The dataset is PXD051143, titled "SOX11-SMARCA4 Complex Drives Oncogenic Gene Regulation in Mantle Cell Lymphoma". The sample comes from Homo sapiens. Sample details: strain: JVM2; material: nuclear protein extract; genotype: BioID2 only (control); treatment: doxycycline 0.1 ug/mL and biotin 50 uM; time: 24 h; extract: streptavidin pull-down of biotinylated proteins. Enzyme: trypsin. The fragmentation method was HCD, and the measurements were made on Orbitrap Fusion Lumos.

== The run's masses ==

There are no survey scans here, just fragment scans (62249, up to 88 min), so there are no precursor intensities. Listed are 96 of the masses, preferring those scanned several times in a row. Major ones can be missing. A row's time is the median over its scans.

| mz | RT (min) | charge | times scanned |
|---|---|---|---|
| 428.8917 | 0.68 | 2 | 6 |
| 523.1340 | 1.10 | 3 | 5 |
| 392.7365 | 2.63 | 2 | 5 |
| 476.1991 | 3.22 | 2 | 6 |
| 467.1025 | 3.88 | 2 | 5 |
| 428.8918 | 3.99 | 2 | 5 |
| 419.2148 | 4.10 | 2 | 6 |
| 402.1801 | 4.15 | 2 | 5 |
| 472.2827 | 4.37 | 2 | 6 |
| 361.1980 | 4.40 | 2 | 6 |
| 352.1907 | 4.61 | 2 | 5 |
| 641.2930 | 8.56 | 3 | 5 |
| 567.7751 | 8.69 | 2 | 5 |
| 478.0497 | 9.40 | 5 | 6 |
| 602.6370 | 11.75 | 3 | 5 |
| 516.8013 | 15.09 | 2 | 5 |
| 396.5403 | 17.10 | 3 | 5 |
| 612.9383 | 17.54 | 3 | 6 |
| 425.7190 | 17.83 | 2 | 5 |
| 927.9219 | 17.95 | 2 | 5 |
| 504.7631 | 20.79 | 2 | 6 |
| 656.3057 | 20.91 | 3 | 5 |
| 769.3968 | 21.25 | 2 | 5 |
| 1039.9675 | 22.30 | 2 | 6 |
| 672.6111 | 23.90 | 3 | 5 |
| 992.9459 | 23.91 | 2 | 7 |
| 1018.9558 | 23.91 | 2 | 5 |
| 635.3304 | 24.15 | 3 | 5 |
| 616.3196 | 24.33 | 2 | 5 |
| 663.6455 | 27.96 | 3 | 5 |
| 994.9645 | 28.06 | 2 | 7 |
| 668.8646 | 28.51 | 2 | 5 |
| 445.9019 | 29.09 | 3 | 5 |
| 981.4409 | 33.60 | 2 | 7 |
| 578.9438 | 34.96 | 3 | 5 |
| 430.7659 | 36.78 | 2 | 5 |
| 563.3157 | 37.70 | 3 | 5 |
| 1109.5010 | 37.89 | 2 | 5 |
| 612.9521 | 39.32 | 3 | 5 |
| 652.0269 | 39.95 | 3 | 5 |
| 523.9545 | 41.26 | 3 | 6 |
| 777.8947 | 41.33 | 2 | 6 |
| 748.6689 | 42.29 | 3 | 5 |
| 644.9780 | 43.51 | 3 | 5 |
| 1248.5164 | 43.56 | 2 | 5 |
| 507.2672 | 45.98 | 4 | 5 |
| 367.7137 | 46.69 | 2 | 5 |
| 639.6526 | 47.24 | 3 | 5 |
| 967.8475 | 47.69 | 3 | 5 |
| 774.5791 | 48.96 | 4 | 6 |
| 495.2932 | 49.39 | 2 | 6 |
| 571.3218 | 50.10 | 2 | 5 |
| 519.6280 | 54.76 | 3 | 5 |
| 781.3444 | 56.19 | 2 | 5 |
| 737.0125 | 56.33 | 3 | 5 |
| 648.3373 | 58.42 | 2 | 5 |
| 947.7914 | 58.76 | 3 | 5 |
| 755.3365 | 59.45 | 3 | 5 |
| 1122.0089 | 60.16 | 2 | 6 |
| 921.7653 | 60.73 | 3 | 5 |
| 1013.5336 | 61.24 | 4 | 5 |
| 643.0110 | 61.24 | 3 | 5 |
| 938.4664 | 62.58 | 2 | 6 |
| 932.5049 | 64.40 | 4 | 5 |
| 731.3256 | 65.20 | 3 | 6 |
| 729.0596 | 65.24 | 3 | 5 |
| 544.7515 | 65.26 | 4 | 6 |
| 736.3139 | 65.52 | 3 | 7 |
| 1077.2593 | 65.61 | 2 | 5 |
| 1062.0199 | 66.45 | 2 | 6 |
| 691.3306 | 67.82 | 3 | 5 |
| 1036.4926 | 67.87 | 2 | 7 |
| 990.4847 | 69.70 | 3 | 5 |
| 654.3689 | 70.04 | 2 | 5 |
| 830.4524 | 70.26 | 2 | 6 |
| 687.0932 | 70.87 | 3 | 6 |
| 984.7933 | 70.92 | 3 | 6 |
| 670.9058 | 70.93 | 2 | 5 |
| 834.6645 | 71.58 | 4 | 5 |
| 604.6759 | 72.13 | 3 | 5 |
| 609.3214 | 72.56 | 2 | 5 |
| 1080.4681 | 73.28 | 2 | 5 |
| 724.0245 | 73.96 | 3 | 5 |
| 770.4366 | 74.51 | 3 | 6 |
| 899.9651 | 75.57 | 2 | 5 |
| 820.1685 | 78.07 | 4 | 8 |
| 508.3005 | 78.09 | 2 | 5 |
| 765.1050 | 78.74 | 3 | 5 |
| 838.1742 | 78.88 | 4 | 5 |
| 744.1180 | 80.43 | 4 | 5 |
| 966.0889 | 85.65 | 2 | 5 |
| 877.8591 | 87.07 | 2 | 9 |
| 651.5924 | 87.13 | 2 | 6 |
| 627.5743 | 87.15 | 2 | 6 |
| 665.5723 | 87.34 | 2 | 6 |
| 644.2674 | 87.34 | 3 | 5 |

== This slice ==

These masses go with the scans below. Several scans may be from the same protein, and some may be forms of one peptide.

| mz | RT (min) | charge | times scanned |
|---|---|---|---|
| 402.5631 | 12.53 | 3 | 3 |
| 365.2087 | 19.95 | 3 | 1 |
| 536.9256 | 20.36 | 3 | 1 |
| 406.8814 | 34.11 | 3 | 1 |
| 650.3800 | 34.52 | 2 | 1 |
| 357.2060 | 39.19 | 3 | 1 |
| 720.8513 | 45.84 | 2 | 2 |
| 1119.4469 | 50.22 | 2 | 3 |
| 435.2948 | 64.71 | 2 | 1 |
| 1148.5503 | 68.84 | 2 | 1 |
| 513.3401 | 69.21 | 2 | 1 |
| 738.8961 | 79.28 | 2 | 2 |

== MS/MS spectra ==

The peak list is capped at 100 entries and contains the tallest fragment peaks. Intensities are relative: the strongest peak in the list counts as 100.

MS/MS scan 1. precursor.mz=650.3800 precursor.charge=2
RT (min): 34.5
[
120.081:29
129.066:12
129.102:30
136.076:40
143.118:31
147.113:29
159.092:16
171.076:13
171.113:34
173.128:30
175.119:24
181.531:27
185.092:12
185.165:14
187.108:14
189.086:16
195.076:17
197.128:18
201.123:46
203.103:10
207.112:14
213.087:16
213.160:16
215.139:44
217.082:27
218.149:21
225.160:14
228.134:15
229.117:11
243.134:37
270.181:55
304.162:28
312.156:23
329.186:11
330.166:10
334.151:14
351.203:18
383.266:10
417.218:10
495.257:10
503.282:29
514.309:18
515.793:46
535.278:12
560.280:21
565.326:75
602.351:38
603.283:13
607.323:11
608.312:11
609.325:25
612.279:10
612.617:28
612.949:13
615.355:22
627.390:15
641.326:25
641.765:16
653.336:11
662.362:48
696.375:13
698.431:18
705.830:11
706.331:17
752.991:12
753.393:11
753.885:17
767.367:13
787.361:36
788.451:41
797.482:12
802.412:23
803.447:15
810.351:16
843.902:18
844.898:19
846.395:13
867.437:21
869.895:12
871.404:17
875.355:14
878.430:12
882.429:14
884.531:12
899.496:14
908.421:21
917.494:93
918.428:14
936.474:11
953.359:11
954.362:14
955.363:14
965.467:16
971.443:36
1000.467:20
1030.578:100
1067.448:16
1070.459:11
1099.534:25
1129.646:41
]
Proposed sequence: GIVLEK[Carboxymethyl]VGVEAK, 75%; or anything else, 25%
Protein: Small ribosomal subunit protein uS12 (RPS23, P62266), if the peptide is right
Fragment annotation: 147.113 (y1), 218.149 (y2), 503.282 (y5), 602.351 (y6), 788.451 (y7), 917.494 (y8), 1030.578 (y9), 515.793 (y9^2), 1129.646 (y10), 565.326 (y10^2), 171.113 (b2), 270.181 (b3), 383.266 (b4), 797.482 (b7), 129.102 (y1-H2O), 201.123 (y2-NH3), 329.186 (y3-H2O), 330.166 (y3-NH3), 143.118 (a2)

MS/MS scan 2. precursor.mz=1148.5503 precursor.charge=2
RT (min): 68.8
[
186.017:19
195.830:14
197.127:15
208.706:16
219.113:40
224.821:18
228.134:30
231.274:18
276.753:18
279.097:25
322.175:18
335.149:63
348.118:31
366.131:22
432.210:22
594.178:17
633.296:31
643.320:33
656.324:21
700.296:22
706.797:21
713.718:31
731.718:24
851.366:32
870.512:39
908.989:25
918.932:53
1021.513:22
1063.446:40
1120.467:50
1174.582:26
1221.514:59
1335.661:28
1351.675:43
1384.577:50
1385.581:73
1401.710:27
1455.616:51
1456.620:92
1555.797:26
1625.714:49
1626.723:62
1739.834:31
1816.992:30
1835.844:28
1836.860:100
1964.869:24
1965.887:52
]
Proposed sequence: AFLEPLGLAYTGPDNSSIDC[Carbamidomethyl]R, 99%
Protein: Leukocyte receptor cluster member 8 (LENG8, Q96PV6)
Fragment annotation: 335.149 (y2), 851.366 (y7), 1063.446 (y9), 1120.467 (y10), 1221.514 (y11), 1384.577 (y12), 1455.616 (y13), 1625.714 (y15), 1835.844 (y17), 219.113 (b2), 1385.581 (y12 isotope), 1626.723 (y15 isotope)

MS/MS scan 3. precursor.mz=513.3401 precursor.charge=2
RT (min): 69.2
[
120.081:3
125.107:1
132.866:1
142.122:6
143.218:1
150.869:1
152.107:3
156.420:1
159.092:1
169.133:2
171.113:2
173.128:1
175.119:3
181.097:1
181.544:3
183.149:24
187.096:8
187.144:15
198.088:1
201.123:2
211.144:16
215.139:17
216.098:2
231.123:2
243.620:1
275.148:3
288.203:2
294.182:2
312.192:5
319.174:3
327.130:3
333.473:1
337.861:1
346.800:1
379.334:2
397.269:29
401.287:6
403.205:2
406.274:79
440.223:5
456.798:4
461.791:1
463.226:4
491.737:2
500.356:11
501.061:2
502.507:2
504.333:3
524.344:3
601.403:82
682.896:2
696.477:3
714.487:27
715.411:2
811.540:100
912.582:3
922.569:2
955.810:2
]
Proposed sequence: LTPLTVLLR, 99%
Protein: Bromodomain-containing protein 1 (BRD1, O95696)
Fragment annotation: 175.119 (y1), 288.203 (y2), 401.287 (y3), 500.356 (y4), 601.403 (y5), 714.487 (y6), 811.540 (y7), 406.274 (y7^2), 912.582 (y8), 456.798 (y8^2), 215.139 (b2), 312.192 (b3), 696.477 (y6-H2O), 397.269 (y7-H2O^2), 294.182 (b3-H2O), 187.144 (a2), 504.333 (precursor-H2O^2), 173.128 (int TV-CO), 183.149 (int PL-CO), 201.123 (int TV), 211.144 (int PL), 524.344 (int PLTVL)

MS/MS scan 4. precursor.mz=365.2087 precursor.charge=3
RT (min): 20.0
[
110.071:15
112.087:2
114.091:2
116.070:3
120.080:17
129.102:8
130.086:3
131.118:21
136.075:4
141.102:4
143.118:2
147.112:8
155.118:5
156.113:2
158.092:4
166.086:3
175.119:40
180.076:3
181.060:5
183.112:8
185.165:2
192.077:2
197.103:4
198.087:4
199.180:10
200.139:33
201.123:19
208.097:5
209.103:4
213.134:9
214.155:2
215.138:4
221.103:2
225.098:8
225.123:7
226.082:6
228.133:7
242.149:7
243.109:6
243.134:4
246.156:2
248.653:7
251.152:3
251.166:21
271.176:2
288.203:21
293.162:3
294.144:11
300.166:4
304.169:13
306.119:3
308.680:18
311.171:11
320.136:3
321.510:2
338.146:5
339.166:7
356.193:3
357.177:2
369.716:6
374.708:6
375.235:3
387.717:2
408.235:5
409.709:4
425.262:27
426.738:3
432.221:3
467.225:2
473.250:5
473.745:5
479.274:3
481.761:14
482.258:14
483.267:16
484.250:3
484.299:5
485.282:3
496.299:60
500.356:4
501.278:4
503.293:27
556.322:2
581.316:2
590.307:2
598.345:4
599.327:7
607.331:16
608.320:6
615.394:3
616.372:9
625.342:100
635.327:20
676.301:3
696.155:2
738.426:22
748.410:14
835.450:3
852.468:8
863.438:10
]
Proposed sequence: LQNIEAHLR, 99%
Protein: MAP3K12-binding inhibitory protein 1 (MBIP, Q9NS73)
Fragment annotation: 175.119 (y1), 288.203 (y2), 425.262 (y3), 213.134 (y3^2), 496.299 (y4), 248.653 (y4^2), 625.342 (y5), 738.426 (y6), 369.716 (y6^2), 852.468 (y7), 426.738 (y7^2), 242.149 (b2), 356.193 (b3), 158.092 (y1-NH3), 271.176 (y2-NH3), 408.235 (y3-NH3), 479.274 (y4-NH3), 607.331 (y5-H2O), 608.320 (y5-NH3), 304.169 (y5-H2O^2), 835.450 (y7-NH3), 481.761 (y8-H2O^2), 482.258 (y8-NH3^2), 225.123 (b2-NH3), 339.166 (b3-NH3), 214.155 (a2), 200.139 (int NI-CO), 209.103 (int AH), 215.138 (int IE-CO), 228.133 (int NI), 243.109 (int QN), 243.134 (int IE), 251.152 (int HL), 320.136 (int EAH-H2O), 338.146 (int EAH), 357.177 (int NIE), 110.071 (imm(H)), 112.087 (imm(R-NH3))

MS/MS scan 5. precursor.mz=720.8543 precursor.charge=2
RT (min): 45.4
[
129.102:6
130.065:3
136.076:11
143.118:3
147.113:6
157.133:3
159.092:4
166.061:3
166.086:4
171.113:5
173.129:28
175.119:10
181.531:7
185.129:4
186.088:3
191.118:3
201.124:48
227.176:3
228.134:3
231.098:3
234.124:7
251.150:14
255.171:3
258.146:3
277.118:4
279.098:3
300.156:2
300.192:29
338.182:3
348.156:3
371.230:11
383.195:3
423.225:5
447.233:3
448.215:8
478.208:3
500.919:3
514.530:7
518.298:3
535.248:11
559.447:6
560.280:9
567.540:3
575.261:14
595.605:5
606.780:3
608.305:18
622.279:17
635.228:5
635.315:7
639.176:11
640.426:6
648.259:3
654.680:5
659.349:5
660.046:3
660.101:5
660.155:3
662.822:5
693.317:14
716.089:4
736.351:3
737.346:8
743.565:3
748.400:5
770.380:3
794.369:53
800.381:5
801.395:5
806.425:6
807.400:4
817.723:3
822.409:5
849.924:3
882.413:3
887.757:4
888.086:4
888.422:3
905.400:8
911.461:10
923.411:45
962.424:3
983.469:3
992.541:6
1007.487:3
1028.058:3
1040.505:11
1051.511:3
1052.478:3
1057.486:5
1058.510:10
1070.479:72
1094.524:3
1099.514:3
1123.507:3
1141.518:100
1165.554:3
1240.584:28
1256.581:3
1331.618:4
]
Proposed sequence: SLVAFEGEGQFEK, 99%
Protein: Histone-lysine N-methyltransferase NSD2 (NSD2, O96028)
Fragment annotation: 147.113 (y1), 423.225 (y3), 608.305 (y5), 737.346 (y6), 794.369 (y7), 923.411 (y8), 1070.479 (y9), 1141.518 (y10), 1240.584 (y11), 201.124 (b2), 300.192 (b3), 371.230 (b4), 518.298 (b5), 1165.554 (b11), 129.102 (y1-H2O), 258.146 (y2-H2O), 905.400 (y8-H2O), 1052.478 (y9-H2O), 1123.507 (y10-H2O), 173.129 (a2), 143.118 (int VA-CO), 171.113 (int VA), 186.088 (int GQ), 277.118 (int FE), 348.156 (int AFE)
Another precursor seems to contribute: LHSFESHKDEIFQVQWSPHNETILASSGTDR (5+, m/z 719.95): 175.119 (y1), 251.150 (b2), 338.182 (b3), 448.215 (y4), 535.248 (y5), 622.279 (y6), 693.317 (y7)

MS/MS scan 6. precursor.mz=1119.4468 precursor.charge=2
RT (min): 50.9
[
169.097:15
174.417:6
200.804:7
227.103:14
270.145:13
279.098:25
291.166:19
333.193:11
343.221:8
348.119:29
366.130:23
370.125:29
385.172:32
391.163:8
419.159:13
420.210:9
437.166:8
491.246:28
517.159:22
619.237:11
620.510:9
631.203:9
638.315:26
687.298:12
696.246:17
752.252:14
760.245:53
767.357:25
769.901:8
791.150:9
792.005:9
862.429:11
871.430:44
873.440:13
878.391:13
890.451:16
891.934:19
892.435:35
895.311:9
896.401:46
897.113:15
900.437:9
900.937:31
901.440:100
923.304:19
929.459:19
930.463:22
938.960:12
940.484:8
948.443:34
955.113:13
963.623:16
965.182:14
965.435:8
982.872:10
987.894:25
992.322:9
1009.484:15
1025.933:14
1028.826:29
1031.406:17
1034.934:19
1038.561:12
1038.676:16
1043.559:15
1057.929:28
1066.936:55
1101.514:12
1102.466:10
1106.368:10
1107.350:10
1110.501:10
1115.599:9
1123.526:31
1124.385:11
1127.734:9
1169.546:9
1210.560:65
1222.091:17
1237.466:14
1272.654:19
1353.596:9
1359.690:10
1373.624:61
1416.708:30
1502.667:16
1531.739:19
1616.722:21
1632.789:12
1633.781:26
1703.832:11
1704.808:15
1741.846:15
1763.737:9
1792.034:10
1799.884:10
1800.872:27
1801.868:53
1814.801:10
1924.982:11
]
Proposed sequence: not identified

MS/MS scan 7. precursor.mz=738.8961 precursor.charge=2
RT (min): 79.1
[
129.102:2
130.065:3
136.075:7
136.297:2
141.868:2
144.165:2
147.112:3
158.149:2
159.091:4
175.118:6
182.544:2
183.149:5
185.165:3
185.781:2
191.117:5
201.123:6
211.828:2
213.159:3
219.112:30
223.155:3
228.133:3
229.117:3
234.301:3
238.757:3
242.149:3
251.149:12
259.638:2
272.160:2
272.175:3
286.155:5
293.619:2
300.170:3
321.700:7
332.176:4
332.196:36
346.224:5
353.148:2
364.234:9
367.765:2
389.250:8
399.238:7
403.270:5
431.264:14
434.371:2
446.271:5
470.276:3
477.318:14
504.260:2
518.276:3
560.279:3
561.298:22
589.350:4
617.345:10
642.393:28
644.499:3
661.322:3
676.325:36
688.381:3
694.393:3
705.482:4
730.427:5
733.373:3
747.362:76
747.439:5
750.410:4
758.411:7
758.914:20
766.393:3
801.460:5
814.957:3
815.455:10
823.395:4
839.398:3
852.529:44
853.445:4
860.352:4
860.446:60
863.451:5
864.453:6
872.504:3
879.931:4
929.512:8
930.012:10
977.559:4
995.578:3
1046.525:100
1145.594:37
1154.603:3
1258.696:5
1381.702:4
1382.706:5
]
Proposed sequence: AFIVWLAN[Deamidated]GDTLR, 99%
Protein: Transducin beta-like protein 2 (TBL2, Q9Y4P3)
Fragment annotation: 175.118 (y1), 389.250 (y3), 561.298 (y5), 676.325 (y6), 747.362 (y7), 860.446 (y8), 1046.525 (y9), 1145.594 (y10), 219.112 (b2), 332.196 (b3), 431.264 (b4), 617.345 (b5), 730.427 (b6), 801.460 (b7), 191.117 (a2), 403.270 (a4), 589.350 (a5), 185.165 (int IV-CO), 213.159 (int IV), 272.175 (int WL-CO), 286.155 (int VW), 300.170 (int WL), 399.238 (int IVW), 470.276 (int VWLA), 159.091 (imm(W))

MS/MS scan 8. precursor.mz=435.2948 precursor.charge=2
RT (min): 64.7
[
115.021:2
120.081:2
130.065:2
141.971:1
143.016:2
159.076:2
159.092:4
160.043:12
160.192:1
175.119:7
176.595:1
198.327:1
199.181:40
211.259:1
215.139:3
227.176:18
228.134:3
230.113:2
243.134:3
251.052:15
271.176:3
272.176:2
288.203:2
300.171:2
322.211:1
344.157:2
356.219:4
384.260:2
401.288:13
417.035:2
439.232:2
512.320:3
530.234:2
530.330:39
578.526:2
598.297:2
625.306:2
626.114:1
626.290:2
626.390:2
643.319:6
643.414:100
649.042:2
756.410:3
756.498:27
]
Proposed sequence: LLIELLR, 80%; or LLIELIR, 15%
Mass alone cannot separate the I and L versions.
Protein: Bromodomain-containing protein 1 (BRD1, O95696) (or a close relative)
Fragment annotation, taking the likeliest candidate: 175.119 (y1), 288.203 (y2), 401.288 (y3), 530.330 (y4), 643.414 (y5), 322.211 (y5^2), 756.498 (y6), 227.176 (b2), 271.176 (y2-NH3), 384.260 (y3-NH3), 512.320 (y4-H2O), 626.390 (y5-NH3), 199.181 (a2), 215.139 (int IE-CO), 243.134 (int IE), 356.219 (int LIE)

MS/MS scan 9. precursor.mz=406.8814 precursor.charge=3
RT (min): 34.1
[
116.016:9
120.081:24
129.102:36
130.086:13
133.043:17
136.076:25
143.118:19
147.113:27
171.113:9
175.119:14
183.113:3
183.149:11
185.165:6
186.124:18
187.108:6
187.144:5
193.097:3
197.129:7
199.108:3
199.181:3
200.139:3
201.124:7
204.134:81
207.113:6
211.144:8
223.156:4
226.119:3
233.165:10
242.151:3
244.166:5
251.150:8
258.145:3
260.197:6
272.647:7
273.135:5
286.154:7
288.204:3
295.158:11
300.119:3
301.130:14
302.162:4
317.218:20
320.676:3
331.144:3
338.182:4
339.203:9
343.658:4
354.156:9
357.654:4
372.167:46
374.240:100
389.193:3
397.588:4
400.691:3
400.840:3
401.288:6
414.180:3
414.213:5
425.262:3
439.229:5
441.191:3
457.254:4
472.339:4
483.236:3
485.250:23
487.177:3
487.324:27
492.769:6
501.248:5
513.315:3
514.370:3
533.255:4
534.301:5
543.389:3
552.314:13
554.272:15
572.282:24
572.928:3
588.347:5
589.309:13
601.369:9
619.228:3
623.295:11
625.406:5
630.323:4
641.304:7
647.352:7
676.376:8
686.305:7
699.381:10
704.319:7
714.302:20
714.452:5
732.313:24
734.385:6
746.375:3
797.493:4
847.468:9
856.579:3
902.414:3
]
Proposed sequence: AYHLSC[Carbamidomethyl]LGLGK, 99%
Protein: Histone-lysine N-methyltransferase NSD2 (NSD2, O96028)
Fragment annotation: 147.113 (y1), 204.134 (y2), 317.218 (y3), 374.240 (y4), 487.324 (y5), 244.166 (y5^2), 647.352 (y6), 734.385 (y7), 847.468 (y8), 492.769 (y9^2), 372.167 (b3), 485.250 (b4), 572.282 (b5), 732.313 (b6), 902.414 (b8), 129.102 (y1-H2O), 130.086 (y1-NH3), 186.124 (y2-H2O), 187.108 (y2-NH3), 630.323 (y6-NH3), 354.156 (b3-H2O), 554.272 (b5-H2O), 714.302 (b6-H2O), 357.654 (b6-H2O^2), 207.113 (a2), 457.254 (a4), 704.319 (a6), 143.118 (int LG-CO), 171.113 (int LG), 183.113 (int LS-H2O), 201.124 (int LS), 223.156 (int HL-CO), 251.150 (int HL), 273.135 (int YH-CO), 301.130 (int YH), 331.144 (int C[Carbamidomethyl]LG), 338.182 (int HLS), 414.213 (int YHL), 501.248 (int YHLS), 133.043 (imm(C(cam))), 136.076 (imm(Y))

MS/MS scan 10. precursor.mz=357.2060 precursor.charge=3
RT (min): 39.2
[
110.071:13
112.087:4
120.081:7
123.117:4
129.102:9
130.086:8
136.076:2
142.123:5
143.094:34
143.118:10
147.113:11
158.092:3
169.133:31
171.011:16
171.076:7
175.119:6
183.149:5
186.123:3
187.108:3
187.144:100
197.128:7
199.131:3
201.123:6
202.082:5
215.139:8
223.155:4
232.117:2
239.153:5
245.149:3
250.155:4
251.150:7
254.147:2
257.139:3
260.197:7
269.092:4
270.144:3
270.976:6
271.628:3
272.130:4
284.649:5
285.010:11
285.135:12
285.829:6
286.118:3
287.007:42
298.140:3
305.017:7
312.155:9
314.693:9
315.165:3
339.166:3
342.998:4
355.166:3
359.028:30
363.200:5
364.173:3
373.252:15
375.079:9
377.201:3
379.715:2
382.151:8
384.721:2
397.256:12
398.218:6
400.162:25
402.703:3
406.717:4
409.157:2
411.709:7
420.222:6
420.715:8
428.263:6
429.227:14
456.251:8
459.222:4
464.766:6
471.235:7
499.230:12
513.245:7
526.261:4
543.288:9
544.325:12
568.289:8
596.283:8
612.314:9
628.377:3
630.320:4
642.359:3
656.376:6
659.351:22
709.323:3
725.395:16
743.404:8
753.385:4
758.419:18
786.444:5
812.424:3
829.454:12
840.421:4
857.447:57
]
Proposed sequence: TLPVDFHIK, 99%
Protein: Lethal(3)malignant brain tumor-like protein 2 (L3MBTL2, Q969R5)
Fragment annotation: 147.113 (y1), 260.197 (y2), 397.256 (y3), 199.131 (y3^2), 544.325 (y4), 659.351 (y5), 758.419 (y6), 379.715 (y6^2), 285.829 (y7^3), 215.139 (b2), 129.102 (y1-H2O), 130.086 (y1-NH3), 197.128 (b2-H2O), 187.144 (a2), 312.155 (int PVD), 398.218 (int FHI), 400.162 (int DFH), 459.222 (int PVDF), 499.230 (int VDFH), 513.245 (int DFHI), 596.283 (int PVDFH), 110.071 (imm(H)), 120.081 (imm(F))

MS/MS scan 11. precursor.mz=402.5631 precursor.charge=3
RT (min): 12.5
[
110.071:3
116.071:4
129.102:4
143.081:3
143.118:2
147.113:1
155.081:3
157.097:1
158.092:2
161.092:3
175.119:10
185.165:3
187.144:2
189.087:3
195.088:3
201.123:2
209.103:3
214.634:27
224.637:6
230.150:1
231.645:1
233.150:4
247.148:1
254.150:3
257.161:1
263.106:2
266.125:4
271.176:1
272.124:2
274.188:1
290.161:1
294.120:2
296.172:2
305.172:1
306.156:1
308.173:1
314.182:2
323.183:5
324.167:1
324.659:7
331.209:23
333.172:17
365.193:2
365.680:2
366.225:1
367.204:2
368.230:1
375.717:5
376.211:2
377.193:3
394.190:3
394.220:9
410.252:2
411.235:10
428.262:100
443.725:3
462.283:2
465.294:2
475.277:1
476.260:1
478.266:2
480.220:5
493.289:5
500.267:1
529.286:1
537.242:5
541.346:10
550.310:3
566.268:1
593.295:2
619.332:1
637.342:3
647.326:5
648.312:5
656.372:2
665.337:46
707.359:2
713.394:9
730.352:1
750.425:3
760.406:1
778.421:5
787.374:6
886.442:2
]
Proposed sequence: KGHAVGDIPGVR, 99%
Protein: Small ribosomal subunit protein uS12 (RPS23, P62266)
Fragment annotation: 175.119 (y1), 274.188 (y2), 331.209 (y3), 428.262 (y4), 214.634 (y4^2), 541.346 (y5), 271.176 (y5^2), 656.372 (y6), 713.394 (y7), 323.183 (b3), 394.220 (b4), 493.289 (b5), 247.148 (b5^2), 550.310 (b6), 665.337 (b7), 333.172 (b7^2), 778.421 (b8), 158.092 (y1-NH3), 257.161 (y2-NH3), 314.182 (y3-NH3), 410.252 (y4-H2O), 411.235 (y4-NH3), 305.172 (b3-H2O), 306.156 (b3-NH3), 376.211 (b4-H2O), 377.193 (b4-NH3), 475.277 (b5-H2O), 476.260 (b5-NH3), 647.326 (b7-H2O), 648.312 (b7-NH3), 324.167 (b7-H2O^2), 324.659 (b7-NH3^2), 760.406 (b8-H2O), 366.225 (a4), 465.294 (a5), 637.342 (a7), 750.425 (a8), 129.102 (int VG-CO), 155.081 (int PG), 157.097 (int VG), 195.088 (int GH), 209.103 (int HA), 254.150 (int PGV), 266.125 (int GHA), 272.124 (int VGD), 308.173 (int HAV), 365.193 (int GHAV), 110.071 (imm(H))

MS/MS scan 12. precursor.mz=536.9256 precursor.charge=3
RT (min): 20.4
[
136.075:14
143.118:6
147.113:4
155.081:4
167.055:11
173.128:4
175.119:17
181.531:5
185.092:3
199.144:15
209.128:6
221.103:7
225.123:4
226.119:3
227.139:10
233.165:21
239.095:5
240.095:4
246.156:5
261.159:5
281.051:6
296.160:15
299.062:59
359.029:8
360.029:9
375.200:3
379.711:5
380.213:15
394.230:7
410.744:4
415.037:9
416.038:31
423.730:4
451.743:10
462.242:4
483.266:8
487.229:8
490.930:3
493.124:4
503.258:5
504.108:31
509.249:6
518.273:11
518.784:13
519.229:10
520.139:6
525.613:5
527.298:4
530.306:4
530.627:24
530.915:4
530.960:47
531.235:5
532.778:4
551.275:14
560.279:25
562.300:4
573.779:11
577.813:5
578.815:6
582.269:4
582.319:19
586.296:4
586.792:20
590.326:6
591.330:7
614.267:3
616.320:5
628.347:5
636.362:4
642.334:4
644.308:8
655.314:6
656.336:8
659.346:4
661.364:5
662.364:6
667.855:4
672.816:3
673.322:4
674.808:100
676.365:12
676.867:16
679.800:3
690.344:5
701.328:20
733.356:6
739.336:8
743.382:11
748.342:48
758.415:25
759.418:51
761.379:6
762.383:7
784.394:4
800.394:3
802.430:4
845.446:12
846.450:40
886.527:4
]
Proposed sequence: LFSDEDDRQINTR, 99%
Protein: Protein lin-9 homolog (LIN9, Q5TKA1)
Fragment annotation: 175.119 (y1), 394.230 (y6^2), 451.743 (y7^2), 573.779 (y9^2), 674.808 (y11^2), 748.342 (y12^2), 261.159 (b2), 739.336 (y12-H2O^2), 233.165 (a2)

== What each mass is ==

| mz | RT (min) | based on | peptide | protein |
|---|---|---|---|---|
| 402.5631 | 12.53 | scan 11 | KGHAVGDIPGVR | RPS23 |
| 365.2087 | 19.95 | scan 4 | LQNIEAHLR | MBIP |
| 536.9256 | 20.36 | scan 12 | LFSDEDDRQINTR | LIN9 |
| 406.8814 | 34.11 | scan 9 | AYHLSC[Carbamidomethyl]LGLGK | NSD2 |
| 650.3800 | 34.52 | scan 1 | GIVLEK[Carboxymethyl]VGVEAK (uncertain) | RPS23, if the peptide is right |
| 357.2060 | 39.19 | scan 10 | TLPVDFHIK | L3MBTL2 |
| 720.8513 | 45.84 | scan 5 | SLVAFEGEGQFEK | NSD2 |
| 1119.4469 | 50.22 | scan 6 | unassigned | - |
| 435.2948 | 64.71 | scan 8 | LLIELLR (I or L uncertain) | BRD1 (or a close relative) |
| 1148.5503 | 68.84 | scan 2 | AFLEPLGLAYTGPDNSSIDC[Carbamidomethyl]R | LENG8 |
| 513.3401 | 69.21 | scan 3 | LTPLTVLLR | BRD1 |
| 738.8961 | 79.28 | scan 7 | AFIVWLAN[Deamidated]GDTLR | TBL2 |

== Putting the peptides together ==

- Scans 3 and 8: 2 peptides of Bromodomain-containing protein 1 (BRD1, O95696). These scans cover residues 537-543 and 564-572 of its 1058 residues. 1 of the peptides could also come from a close relative.
- Scans 5 and 9: 2 peptides of Histone-lysine N-methyltransferase NSD2 (NSD2, O96028). These scans cover residues 280-292 and 1262-1272 of its 1365 residues.